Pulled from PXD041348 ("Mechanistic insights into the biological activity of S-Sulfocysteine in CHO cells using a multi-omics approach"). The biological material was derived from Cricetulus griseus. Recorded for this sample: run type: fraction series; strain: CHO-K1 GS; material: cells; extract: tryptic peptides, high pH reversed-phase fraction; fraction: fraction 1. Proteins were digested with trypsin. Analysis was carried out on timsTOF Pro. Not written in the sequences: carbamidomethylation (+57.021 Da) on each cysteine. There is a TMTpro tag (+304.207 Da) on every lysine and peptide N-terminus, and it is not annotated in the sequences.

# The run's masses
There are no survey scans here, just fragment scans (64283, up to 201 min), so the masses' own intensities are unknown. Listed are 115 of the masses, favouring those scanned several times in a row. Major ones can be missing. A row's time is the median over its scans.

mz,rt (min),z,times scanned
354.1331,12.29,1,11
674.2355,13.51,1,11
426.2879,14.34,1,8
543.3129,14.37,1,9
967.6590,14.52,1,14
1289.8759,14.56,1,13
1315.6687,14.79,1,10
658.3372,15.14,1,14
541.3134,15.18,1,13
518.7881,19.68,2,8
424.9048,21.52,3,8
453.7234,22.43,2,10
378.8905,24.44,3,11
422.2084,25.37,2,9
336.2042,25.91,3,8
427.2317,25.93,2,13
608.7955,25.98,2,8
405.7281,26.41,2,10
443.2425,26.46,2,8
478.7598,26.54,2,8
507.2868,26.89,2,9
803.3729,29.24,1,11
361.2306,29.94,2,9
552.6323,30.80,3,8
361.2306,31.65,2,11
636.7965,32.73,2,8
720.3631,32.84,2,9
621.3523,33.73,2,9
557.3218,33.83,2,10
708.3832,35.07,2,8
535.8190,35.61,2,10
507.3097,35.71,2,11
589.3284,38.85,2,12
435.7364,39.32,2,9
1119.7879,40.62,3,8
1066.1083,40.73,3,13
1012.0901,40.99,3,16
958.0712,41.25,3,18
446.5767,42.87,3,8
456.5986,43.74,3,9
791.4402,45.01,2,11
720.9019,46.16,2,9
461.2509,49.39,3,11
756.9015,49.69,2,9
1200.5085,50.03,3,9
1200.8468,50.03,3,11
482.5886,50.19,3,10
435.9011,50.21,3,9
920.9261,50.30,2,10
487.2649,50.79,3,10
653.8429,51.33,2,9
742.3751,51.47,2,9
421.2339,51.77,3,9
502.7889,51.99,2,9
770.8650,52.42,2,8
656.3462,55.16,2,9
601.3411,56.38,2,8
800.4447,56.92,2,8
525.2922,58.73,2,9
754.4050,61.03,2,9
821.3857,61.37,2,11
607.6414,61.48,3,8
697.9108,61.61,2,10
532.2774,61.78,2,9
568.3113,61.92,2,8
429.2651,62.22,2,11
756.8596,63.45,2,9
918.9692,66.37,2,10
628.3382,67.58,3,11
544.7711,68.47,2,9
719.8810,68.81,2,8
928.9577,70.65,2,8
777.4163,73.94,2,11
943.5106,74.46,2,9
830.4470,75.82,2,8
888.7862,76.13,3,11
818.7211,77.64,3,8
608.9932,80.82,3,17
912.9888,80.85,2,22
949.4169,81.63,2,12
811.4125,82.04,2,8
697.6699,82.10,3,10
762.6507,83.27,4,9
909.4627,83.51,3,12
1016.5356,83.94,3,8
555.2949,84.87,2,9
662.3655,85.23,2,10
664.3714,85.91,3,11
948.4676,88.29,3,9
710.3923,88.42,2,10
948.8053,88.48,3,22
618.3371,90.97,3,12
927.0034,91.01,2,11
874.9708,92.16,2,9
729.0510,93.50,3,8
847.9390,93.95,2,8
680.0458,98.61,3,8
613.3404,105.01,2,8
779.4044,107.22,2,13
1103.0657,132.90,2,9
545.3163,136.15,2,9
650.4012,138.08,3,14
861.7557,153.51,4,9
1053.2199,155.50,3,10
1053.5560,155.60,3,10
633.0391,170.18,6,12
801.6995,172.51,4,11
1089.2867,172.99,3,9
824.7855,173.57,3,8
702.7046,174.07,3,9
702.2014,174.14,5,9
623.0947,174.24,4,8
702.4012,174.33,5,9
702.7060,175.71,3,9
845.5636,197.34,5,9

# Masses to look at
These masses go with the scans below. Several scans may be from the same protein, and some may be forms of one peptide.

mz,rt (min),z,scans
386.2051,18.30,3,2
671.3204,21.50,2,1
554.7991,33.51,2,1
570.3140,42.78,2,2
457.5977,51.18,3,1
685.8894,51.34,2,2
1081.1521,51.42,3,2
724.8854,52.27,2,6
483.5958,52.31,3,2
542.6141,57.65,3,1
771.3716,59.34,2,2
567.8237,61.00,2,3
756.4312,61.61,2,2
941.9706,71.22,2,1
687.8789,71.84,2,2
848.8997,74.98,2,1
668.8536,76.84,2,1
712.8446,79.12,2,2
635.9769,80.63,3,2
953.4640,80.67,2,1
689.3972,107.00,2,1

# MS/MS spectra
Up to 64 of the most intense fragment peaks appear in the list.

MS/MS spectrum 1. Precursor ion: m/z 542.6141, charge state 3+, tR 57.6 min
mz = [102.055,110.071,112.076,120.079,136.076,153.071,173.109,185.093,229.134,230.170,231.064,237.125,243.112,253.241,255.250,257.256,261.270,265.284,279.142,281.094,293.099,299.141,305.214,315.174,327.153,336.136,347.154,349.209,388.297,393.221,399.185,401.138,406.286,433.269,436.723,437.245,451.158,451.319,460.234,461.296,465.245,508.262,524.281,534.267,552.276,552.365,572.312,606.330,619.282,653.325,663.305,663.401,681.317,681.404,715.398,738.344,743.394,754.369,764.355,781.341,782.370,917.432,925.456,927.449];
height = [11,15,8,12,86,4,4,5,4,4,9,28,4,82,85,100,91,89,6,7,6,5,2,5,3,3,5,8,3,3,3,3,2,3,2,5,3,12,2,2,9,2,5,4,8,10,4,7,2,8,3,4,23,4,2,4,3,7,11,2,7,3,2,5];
Matches:
#1 CSETYETK - 0.99
Source protein: SUN domain-containing protein 1 isoform 1 (H671_4g13330, A0A061I791)
Peak identities: imm(Y) = 136.076, b3 = 681.317, y1 = 451.319, imm(E) = 102.055, b4-H2O = 764.355, y2 = 552.365, b1 = 465.245, b2 = 552.276, a3 = 653.325, a4 = 754.369, b4 = 782.370, a2 = 524.281, a1 = 437.245, y3 = 681.404, b2-H2O = 534.267, y3-H2O = 663.401, b3-H2O = 663.305, whole tag = 305.214

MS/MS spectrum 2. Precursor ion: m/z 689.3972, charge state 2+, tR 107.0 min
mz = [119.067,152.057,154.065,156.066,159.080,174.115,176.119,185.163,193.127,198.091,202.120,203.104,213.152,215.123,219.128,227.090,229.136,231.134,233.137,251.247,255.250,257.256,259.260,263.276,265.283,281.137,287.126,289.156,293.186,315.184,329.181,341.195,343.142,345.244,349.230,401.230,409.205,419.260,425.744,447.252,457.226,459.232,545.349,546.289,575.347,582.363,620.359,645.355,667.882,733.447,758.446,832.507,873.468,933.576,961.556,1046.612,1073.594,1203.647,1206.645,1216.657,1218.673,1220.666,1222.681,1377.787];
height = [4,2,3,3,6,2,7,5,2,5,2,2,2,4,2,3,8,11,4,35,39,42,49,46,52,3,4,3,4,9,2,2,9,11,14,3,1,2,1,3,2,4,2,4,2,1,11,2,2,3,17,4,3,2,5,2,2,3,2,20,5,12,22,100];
Matches:
#1 TVDLVELER - 0.90
Source protein: Mitochondrial-processing peptidase subunit alpha (Pmpca, A0A8C2QE55)
Peak identities: parent = 1377.787, y6 = 758.446, b3 = 620.359, b6 = 961.556, b5 = 832.507, y4 = 546.289, b4 = 733.447, y7 = 873.468, y5 = 645.355

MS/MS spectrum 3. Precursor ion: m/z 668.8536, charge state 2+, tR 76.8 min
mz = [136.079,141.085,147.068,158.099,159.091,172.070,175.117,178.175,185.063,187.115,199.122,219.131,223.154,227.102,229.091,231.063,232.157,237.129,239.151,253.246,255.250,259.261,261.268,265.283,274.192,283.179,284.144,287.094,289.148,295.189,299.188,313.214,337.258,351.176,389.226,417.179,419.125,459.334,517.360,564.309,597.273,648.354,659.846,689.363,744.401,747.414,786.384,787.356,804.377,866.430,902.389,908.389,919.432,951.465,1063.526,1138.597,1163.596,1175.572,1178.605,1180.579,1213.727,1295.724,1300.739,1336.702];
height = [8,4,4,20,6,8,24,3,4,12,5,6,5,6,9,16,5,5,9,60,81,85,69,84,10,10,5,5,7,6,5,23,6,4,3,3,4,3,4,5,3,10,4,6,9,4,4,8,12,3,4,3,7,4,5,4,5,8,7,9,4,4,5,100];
Matches:
#1 LDDVSNDVR - 0.90
Source protein: SUN domain-containing protein 1 isoform 1 (H671_4g13330, A0A061I791)
Peak identities: parent = 1336.702, y1 = 175.117, y7 = 804.377, y2 = 274.192, b3 = 648.354, y7-NH3 = 787.356, y6 = 689.363, b7 = 1063.526, b4 = 747.414, y7-H2O = 786.384, y8-NH3 = 902.389, parent-H2O++ = 659.846

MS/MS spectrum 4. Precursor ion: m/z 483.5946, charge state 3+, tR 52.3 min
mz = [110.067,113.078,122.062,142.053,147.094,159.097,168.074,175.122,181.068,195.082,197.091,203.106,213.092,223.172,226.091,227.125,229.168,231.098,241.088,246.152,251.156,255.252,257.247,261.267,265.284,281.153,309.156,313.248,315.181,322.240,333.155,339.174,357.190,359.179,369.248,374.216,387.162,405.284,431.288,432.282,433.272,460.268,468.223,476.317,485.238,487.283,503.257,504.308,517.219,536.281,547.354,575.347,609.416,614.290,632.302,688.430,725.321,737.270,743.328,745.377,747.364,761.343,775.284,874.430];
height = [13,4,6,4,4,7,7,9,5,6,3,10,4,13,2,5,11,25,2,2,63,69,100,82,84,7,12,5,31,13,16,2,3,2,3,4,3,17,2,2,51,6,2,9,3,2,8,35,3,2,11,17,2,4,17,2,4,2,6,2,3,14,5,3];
Matches:
#1 QAALEEEQAR - 0.99
Source protein: Phosphatidylinositol-binding clathrin assembly protein (Picalm, A0A061IGN0)
Peak identities: b1 = 433.272, b2 = 504.308, b3 = 575.347, a1 = 405.284, y5 = 632.302, y6 = 761.343, a3 = 547.354, a2 = 476.317, y1 = 175.122, y4 = 503.257, y6-H2O = 743.328, y5-H2O = 614.290, y3 = 374.216, y4-H2O = 485.238, y3-NH3 = 357.190, y7 = 874.430, b4 = 688.430, b2-NH3 = 487.283, y2 = 246.152

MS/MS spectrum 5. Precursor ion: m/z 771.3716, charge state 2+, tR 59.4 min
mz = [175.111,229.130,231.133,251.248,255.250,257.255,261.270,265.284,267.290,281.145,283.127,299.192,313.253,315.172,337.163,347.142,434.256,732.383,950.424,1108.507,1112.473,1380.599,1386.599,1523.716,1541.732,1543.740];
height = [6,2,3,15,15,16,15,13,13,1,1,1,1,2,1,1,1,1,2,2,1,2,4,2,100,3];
Matches:
#1 ESCECAAALAR - 0.90
Source protein: SUN domain-containing protein 1 isoform 1 (H671_4g13330, A0A061I791)
Peak identities: parent = 1541.732, y2-NH3 = 229.130, y10 = 1108.507, b1 = 434.256, y7 = 732.383, b7 = 1112.473

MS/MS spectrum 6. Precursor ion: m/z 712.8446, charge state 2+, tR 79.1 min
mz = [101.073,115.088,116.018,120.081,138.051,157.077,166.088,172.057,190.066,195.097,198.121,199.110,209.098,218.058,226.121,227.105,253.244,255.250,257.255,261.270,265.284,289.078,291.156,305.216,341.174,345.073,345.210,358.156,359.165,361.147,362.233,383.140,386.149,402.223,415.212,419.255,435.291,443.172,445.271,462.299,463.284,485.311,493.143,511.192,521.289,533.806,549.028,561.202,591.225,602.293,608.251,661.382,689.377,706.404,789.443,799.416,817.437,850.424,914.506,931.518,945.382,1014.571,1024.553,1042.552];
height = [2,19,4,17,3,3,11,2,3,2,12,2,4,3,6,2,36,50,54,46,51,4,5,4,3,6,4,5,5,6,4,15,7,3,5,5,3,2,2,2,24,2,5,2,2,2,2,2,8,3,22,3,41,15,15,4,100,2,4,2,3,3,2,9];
Matches:
#1 GTPEQPQCGF - 0.99
Source protein: Glutaredoxin-related protein 5, mitochondrial (A0A8C2LCL4)
Peak identities: b5 = 817.437, b4 = 689.377, b2 = 463.284, y5 = 608.251, imm(F) = 120.081, a5 = 789.443, y3 = 383.140, y1 = 166.088, b7 = 1042.552, y5-NH3 = 591.225, internal-PQC = 386.149, whole tag = 305.216, b1 = 362.233, b6 = 914.506, b5-H2O = 799.416, a4 = 661.382, a2 = 435.291, y8-NH3 = 945.382, internal-PQCG = 443.172, b7-H2O = 1024.553, b2-H2O = 445.271, y4 = 511.192

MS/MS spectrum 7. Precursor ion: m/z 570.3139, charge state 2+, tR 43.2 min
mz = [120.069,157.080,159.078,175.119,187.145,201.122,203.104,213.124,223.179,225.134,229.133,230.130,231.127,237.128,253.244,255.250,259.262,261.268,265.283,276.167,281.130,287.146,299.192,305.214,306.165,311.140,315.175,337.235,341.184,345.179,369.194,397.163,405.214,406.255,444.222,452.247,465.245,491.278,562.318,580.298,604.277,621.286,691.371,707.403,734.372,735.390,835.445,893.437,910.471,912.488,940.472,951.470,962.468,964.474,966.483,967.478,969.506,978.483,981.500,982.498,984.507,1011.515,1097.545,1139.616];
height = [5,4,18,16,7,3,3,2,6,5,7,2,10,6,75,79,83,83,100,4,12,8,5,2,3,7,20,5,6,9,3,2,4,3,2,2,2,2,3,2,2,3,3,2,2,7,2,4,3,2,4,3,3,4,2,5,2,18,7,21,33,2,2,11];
Matches:
#1 TLSEETR - 0.90
Source protein: ATPase family AAA domain-containing protein 3A (LOC100772005, G3I432)
Peak identities: y1 = 175.119, y5++ = 311.140, y3 = 405.214, y2 = 276.167, y5 = 621.286, b1 = 406.255, y6 = 734.372, whole tag = 305.214

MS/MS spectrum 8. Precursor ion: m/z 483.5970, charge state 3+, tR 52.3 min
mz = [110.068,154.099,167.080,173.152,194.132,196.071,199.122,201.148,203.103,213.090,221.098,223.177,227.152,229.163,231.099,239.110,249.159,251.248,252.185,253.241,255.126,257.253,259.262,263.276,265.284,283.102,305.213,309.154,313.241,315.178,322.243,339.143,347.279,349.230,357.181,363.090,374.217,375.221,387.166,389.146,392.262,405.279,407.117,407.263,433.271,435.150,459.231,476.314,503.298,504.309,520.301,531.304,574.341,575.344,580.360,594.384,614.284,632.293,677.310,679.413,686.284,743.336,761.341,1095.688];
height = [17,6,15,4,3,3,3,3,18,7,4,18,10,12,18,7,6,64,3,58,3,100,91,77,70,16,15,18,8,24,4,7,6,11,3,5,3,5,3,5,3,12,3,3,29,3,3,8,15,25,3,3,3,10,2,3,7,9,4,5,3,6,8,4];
Same precursor as scan 4 and at about the same time. Recurring here: that scan's b1, b2, b3, y3, y5 and y6.
Matches:
#1 QAALEEEQAR - 0.90
Source protein: Phosphatidylinositol-binding clathrin assembly protein (Picalm, A0A061IGN0)
Peak identities: b1 = 433.271, b2 = 504.309, whole tag = 305.213, a1 = 405.279, b3 = 575.344, y5 = 632.293, y6 = 761.341, a2 = 476.314, y5-H2O = 614.284, y6-H2O = 743.336, y3 = 374.217

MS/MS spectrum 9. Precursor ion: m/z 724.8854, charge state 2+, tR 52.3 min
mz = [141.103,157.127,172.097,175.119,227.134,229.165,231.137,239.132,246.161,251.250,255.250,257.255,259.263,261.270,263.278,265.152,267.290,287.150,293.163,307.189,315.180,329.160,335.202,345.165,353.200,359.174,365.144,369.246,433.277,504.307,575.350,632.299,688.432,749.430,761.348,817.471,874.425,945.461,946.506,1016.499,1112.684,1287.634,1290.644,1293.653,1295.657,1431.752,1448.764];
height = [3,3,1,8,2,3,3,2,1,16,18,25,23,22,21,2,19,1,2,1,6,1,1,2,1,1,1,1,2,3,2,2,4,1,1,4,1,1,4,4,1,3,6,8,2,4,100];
Same neutral mass as scan 4, in a different charge state and at about the same time. Recurring here: that scan's b1, b2, b3, b4, y1, y5, y6 and y7.
Matches:
#1 QAALEEEQAR - 0.90
Source protein: Phosphatidylinositol-binding clathrin assembly protein (Picalm, A0A061IGN0)
Peak identities: parent = 1448.764, y1 = 175.119, y9 = 1016.499, b4 = 688.432, b6 = 946.506, b5 = 817.471, b2 = 504.307, b1 = 433.277, b3 = 575.350, y5 = 632.299, y7 = 874.425, y6 = 761.348, y8 = 945.461

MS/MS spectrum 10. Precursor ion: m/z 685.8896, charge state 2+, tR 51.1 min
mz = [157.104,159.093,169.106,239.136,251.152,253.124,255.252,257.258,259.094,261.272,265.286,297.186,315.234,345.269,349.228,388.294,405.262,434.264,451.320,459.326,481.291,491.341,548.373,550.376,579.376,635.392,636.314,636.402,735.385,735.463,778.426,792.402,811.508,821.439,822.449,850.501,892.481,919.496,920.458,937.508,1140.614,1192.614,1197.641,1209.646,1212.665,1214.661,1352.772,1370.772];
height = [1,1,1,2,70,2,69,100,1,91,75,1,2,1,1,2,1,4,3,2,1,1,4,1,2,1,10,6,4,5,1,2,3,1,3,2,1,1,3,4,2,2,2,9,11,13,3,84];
Matches:
#1 ESDVGQK - 0.90
Source protein: SUN domain-containing protein 1 isoform 1 (H671_4g13330, A0A061I791)
Peak identities: parent = 1370.772, b3 = 636.314, y3 = 636.402, y4 = 735.463, b4 = 735.385, b1 = 434.264, b6 = 920.458, y1 = 451.320, y2 = 579.376, y5 = 850.501, b5 = 792.402

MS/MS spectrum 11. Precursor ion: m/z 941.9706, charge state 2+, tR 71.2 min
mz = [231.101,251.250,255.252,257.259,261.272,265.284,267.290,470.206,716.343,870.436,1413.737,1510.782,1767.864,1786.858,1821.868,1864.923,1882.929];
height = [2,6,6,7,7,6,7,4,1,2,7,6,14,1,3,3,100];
Matches:
#1 VERPNPEASEPPCP - 0.60
#2 something else - 0.40
Source protein: ATPase family AAA domain-containing protein 3A (LOC100772005, G3I432), if the peptide is right
Peak identities: parent = 1882.929, b13 = 1767.864, b10 = 1413.737, b11 = 1510.782, y4 = 470.206

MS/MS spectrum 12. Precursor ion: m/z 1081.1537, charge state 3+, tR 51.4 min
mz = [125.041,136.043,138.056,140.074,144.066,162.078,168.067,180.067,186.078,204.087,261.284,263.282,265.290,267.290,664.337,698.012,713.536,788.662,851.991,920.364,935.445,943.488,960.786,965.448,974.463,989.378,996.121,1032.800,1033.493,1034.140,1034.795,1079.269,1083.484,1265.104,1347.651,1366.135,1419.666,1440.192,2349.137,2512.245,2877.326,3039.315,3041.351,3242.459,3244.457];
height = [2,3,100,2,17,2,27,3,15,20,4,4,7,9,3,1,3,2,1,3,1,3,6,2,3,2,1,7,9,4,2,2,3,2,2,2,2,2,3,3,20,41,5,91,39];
Matches: unidentified

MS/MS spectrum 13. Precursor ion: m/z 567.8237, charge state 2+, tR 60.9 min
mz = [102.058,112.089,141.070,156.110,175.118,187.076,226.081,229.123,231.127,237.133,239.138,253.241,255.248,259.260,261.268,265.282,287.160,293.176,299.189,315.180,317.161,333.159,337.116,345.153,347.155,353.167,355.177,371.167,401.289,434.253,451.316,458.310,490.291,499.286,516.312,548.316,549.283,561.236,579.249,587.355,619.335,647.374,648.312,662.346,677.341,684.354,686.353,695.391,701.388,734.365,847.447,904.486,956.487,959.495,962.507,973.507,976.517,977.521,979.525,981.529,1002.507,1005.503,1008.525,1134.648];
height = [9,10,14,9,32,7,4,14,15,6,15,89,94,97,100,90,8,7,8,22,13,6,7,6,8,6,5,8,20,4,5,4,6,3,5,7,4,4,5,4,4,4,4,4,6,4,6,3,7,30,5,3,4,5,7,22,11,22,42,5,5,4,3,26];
Matches:
#1 ENADIIR - 0.90
Source protein: ATPase family AAA domain-containing protein 3A (LOC100772005, G3I432)
Peak identities: y1 = 175.118, b4 = 734.365, y3 = 401.289, y6 = 701.388, y4 = 516.312, b5 = 847.447, y5 = 587.355, b1 = 434.253, b3 = 619.335, y6-NH3 = 684.354, y4-NH3 = 499.286

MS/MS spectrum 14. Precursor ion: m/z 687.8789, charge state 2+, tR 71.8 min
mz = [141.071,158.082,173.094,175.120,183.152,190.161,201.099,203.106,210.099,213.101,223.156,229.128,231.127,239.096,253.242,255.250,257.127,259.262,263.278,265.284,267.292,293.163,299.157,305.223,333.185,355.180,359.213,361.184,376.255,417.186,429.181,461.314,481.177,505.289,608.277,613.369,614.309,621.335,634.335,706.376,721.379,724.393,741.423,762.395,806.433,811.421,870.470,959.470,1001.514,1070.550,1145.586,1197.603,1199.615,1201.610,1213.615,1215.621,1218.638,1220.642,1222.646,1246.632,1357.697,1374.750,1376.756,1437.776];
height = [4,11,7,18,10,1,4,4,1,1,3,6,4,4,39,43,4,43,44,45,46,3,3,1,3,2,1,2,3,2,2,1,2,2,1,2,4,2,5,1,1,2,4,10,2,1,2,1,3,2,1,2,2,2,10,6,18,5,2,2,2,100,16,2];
Matches:
#1 AEEQPLLDR - 0.90
Source protein: SUN domain-containing protein 1 isoform 1 (H671_4g13330, A0A061I791)
Peak identities: parent = 1374.750, y1 = 175.120, b4 = 762.395, b3 = 634.335, y6 = 741.423, b1 = 376.255, y5 = 613.369, y7 = 870.470, b2 = 505.289, y6-NH3 = 724.393

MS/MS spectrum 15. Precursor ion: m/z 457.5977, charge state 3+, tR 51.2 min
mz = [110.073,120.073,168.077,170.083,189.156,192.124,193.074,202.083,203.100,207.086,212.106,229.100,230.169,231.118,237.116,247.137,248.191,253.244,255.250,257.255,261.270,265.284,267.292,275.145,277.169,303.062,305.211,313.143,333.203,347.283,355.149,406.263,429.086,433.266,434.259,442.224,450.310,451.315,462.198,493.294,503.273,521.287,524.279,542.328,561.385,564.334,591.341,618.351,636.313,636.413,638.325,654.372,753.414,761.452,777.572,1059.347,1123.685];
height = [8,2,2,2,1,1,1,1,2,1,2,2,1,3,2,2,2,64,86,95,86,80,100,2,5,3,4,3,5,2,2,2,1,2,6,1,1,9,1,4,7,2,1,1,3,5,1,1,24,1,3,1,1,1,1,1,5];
Same neutral mass as scan 10, at another charge and at about the same time. Shared peaks include scan 10's b1, b3 and y1.
Matches:
#1 ESDVGQK - 0.85
#2 something else - 0.15
Source protein: SUN domain-containing protein 1 isoform 1 (H671_4g13330, A0A061I791)
Peak identities: b3 = 636.313, y1 = 451.315, b2-H2O = 503.273, b1 = 434.259, a2 = 493.294, a1 = 406.263, b2 = 521.287

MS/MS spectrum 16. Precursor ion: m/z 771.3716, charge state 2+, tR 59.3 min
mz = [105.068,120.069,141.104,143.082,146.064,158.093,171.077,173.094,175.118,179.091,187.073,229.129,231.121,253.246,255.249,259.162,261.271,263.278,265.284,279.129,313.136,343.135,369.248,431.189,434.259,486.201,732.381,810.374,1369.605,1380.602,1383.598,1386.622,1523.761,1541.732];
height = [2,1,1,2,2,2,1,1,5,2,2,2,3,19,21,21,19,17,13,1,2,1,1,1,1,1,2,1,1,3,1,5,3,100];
Matches:
#1 ESCECAAALAR - 0.90
Source protein: SUN domain-containing protein 1 isoform 1 (H671_4g13330, A0A061I791)
Peak identities: parent = 1541.732, y1 = 175.118, y2-NH3 = 229.129, y7 = 732.381, y1-NH3 = 158.093, b4 = 810.374, b1 = 434.259

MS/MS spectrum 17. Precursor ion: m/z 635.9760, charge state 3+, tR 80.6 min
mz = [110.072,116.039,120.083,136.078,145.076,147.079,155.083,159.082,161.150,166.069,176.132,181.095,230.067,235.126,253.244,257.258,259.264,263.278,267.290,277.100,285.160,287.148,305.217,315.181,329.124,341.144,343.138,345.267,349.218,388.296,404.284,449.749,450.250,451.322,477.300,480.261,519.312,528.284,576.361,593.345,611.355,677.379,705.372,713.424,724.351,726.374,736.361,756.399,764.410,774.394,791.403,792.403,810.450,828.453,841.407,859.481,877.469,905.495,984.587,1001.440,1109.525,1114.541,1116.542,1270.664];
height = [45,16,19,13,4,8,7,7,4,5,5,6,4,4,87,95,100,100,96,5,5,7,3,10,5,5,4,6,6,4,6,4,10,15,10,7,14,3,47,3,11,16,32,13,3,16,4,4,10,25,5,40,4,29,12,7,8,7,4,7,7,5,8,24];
Matches:
#1 VDGESLCDDCK - 0.99
Source protein: SUN domain-containing protein 1 isoform 1 (H671_4g13330, A0A061I791)
Peak identities: b5 = 792.403, b4 = 705.372, b5-H2O = 774.394, y3 = 726.374, a4 = 677.379, y1 = 451.322, b2 = 519.312, y4 = 841.407, y2 = 611.355, a5 = 764.410, b6 = 905.495, y5 = 1001.440, b1 = 404.284, whole tag = 305.217, y2-H2O = 593.345

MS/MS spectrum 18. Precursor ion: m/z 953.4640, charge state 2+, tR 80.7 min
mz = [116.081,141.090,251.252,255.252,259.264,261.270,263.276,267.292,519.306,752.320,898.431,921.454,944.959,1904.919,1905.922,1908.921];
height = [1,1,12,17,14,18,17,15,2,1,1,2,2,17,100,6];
Matches:
#1 VDGESLCDDCK - 0.60
#2 something else - 0.40
Source protein: SUN domain-containing protein 1 isoform 1 (H671_4g13330, A0A061I791), if the peptide is right
Peak identities: parent = 1905.922, b2 = 519.306, parent-NH3++ = 944.959

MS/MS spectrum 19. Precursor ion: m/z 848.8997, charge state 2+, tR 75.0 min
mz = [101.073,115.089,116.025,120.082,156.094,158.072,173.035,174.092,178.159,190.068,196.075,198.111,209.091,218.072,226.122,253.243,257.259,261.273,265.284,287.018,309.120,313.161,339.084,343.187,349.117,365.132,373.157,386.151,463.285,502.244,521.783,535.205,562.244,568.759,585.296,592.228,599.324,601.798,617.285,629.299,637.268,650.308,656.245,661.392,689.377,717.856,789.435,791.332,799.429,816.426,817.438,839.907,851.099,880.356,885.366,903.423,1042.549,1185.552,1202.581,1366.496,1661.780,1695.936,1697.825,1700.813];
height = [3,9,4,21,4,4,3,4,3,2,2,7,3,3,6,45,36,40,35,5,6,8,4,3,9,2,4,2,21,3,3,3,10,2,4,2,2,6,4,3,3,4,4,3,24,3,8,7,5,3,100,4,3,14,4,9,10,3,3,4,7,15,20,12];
Against scan 6, this peptide measures about 272.11 Da heavier. Recurring here: scan 6's b2, b4, b5 and b7. Shifted by that mass: scan 6's y5 to 880.356 (y8 here).
Matches:
#1 GTPEQPQCGFSNA - 0.75
#2 something else - 0.25
Source protein: Glutaredoxin-related protein 5, mitochondrial (A0A8C2LCL4), if the peptide is right
Peak identities: b5 = 817.438, b4 = 689.377, imm(F) = 120.082, b2 = 463.285, y8 = 880.356, b7 = 1042.549, b5-H2O = 799.429, b8 = 1202.581, b8-NH3 = 1185.552, internal-PQC = 386.151

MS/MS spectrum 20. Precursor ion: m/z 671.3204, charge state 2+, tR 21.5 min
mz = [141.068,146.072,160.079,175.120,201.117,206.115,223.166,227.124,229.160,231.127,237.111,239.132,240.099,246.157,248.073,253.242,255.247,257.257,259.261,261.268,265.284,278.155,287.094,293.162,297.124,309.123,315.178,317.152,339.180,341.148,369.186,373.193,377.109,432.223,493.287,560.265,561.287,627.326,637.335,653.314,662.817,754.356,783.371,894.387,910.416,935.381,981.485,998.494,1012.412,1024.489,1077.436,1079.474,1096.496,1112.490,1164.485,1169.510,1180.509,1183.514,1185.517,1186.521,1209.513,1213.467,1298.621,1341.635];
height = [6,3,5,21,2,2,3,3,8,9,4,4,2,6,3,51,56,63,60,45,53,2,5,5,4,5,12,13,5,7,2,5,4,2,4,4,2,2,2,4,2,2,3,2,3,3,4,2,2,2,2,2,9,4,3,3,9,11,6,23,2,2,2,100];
Matches:
#1 TSCEQADAR - 0.90
Source protein: SUN domain-containing protein 1 isoform 1 (H671_4g13330, A0A061I791)
Peak identities: parent = 1341.635, y1 = 175.120, b7 = 1096.496, y2 = 246.157, b2 = 493.287, b5 = 910.416, parent-NH3++ = 662.817, b7-NH3 = 1079.474, y4 = 432.223

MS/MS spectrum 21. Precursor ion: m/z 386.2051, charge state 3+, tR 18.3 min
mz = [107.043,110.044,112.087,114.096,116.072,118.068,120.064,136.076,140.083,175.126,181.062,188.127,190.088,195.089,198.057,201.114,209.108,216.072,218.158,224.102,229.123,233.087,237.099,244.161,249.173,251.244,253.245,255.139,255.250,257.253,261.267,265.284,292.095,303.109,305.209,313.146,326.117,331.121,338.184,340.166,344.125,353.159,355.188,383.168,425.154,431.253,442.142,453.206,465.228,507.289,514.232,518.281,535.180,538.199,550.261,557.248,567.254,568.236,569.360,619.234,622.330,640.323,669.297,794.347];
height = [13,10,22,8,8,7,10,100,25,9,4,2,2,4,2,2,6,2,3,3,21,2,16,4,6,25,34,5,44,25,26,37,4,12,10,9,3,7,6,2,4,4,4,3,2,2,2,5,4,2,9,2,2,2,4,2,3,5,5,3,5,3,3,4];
Matches: unassigned

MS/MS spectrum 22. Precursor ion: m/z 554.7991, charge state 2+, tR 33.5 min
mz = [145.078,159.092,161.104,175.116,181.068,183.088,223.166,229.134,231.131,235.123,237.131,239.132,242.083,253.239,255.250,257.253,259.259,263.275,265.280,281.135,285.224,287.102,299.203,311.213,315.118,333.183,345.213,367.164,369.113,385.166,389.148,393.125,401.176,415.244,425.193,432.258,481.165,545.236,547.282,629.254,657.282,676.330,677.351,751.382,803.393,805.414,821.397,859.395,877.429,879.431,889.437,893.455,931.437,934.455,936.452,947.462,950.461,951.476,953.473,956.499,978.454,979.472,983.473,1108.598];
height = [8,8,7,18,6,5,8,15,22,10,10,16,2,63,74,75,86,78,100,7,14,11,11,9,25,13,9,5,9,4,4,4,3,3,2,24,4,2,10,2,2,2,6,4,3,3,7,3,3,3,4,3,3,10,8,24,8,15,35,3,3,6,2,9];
Matches:
#1 QEDSGLR - 0.90
Source protein: Lipid droplet-regulating VLDL assembly factor AUP1 (Aup1, A0A8C2QH76)
Peak identities: y4 = 432.258, y1 = 175.116, y5 = 547.282, parent = 1108.598, b5 = 821.397, b3 = 677.351, b5-H2O = 803.393, y6 = 676.330

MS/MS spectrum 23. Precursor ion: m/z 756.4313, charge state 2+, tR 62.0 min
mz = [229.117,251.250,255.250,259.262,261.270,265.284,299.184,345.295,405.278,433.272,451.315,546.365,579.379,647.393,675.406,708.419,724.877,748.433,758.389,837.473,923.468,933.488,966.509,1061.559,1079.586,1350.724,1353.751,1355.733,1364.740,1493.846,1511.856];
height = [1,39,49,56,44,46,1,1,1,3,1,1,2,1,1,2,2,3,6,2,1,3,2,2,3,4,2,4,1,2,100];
Matches:
#1 QLEEEQK - 0.90
Source protein: Symplekin (Sympk, A0A9J7JRV5)
Peak identities: parent = 1511.856, b5 = 933.488, y6 = 1079.586, b1 = 433.272, y3 = 708.419, b6 = 1061.559, y4 = 837.473, y2 = 579.379, y5 = 966.509, b2 = 546.365, a1 = 405.278, b3 = 675.406, y1 = 451.315, a3 = 647.393

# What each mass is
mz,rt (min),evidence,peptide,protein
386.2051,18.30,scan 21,unassigned,-
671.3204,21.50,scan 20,TSCEQADAR,SUN domain-containing protein 1 isoform 1 (A0A061I791)
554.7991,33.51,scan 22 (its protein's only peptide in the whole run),QEDSGLR,Aup1 (rests on one peptide)
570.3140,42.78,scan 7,TLSEETR,ATPase family AAA domain-containing protein 3A (G3I432)
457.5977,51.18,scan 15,ESDVGQK,SUN domain-containing protein 1 isoform 1 (A0A061I791)
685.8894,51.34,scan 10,ESDVGQK,SUN domain-containing protein 1 isoform 1 (A0A061I791)
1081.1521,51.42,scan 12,unassigned,-
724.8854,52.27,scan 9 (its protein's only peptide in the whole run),QAALEEEQAR,Picalm (rests on one peptide)
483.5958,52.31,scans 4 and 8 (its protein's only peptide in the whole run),QAALEEEQAR,Picalm (rests on one peptide)
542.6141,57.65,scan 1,CSETYETK,SUN domain-containing protein 1 isoform 1 (A0A061I791)
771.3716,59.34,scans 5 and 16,ESCECAAALAR,SUN domain-containing protein 1 isoform 1 (A0A061I791)
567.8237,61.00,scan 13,ENADIIR,ATPase family AAA domain-containing protein 3A (G3I432)
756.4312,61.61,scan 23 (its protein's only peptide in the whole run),QLEEEQK,Sympk (rests on one peptide)
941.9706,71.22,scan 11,VERPNPEASEPPCP (uncertain),"ATPase family AAA domain-containing protein 3A (G3I432), if the peptide is right"
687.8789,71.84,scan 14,AEEQPLLDR,SUN domain-containing protein 1 isoform 1 (A0A061I791)
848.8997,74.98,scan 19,GTPEQPQCGFSNA (uncertain),"Glutaredoxin-related protein 5, mitochondrial (A0A8C2LCL4), if the peptide is right"
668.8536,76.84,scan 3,LDDVSNDVR,SUN domain-containing protein 1 isoform 1 (A0A061I791)
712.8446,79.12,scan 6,GTPEQPQCGF,"Glutaredoxin-related protein 5, mitochondrial (A0A8C2LCL4)"
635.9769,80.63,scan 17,VDGESLCDDCK,SUN domain-containing protein 1 isoform 1 (A0A061I791)
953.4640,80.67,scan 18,VDGESLCDDCK (uncertain),"SUN domain-containing protein 1 isoform 1 (A0A061I791), if the peptide is right"
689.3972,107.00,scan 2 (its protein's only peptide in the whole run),TVDLVELER,Pmpca (rests on one peptide)

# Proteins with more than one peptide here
- Scans 1, 3, 5, 10, 14, 15, 16, 17 and 20: 7 peptides of SUN domain-containing protein 1 isoform 1 (H671_4g13330, A0A061I791). These scans cover residues 54-64, 621-629, 1067-1077, 1253-1259, 1368-1376, 1399-1407 and 1525-1532 of its 1679 residues. Scan 18 may belong here too.
- Scans 7 and 13: 2 peptides of ATPase family AAA domain-containing protein 3A (LOC100772005, G3I432). These scans cover residues 118-124 and 202-208 of its 587 residues. Scan 11 may belong here too.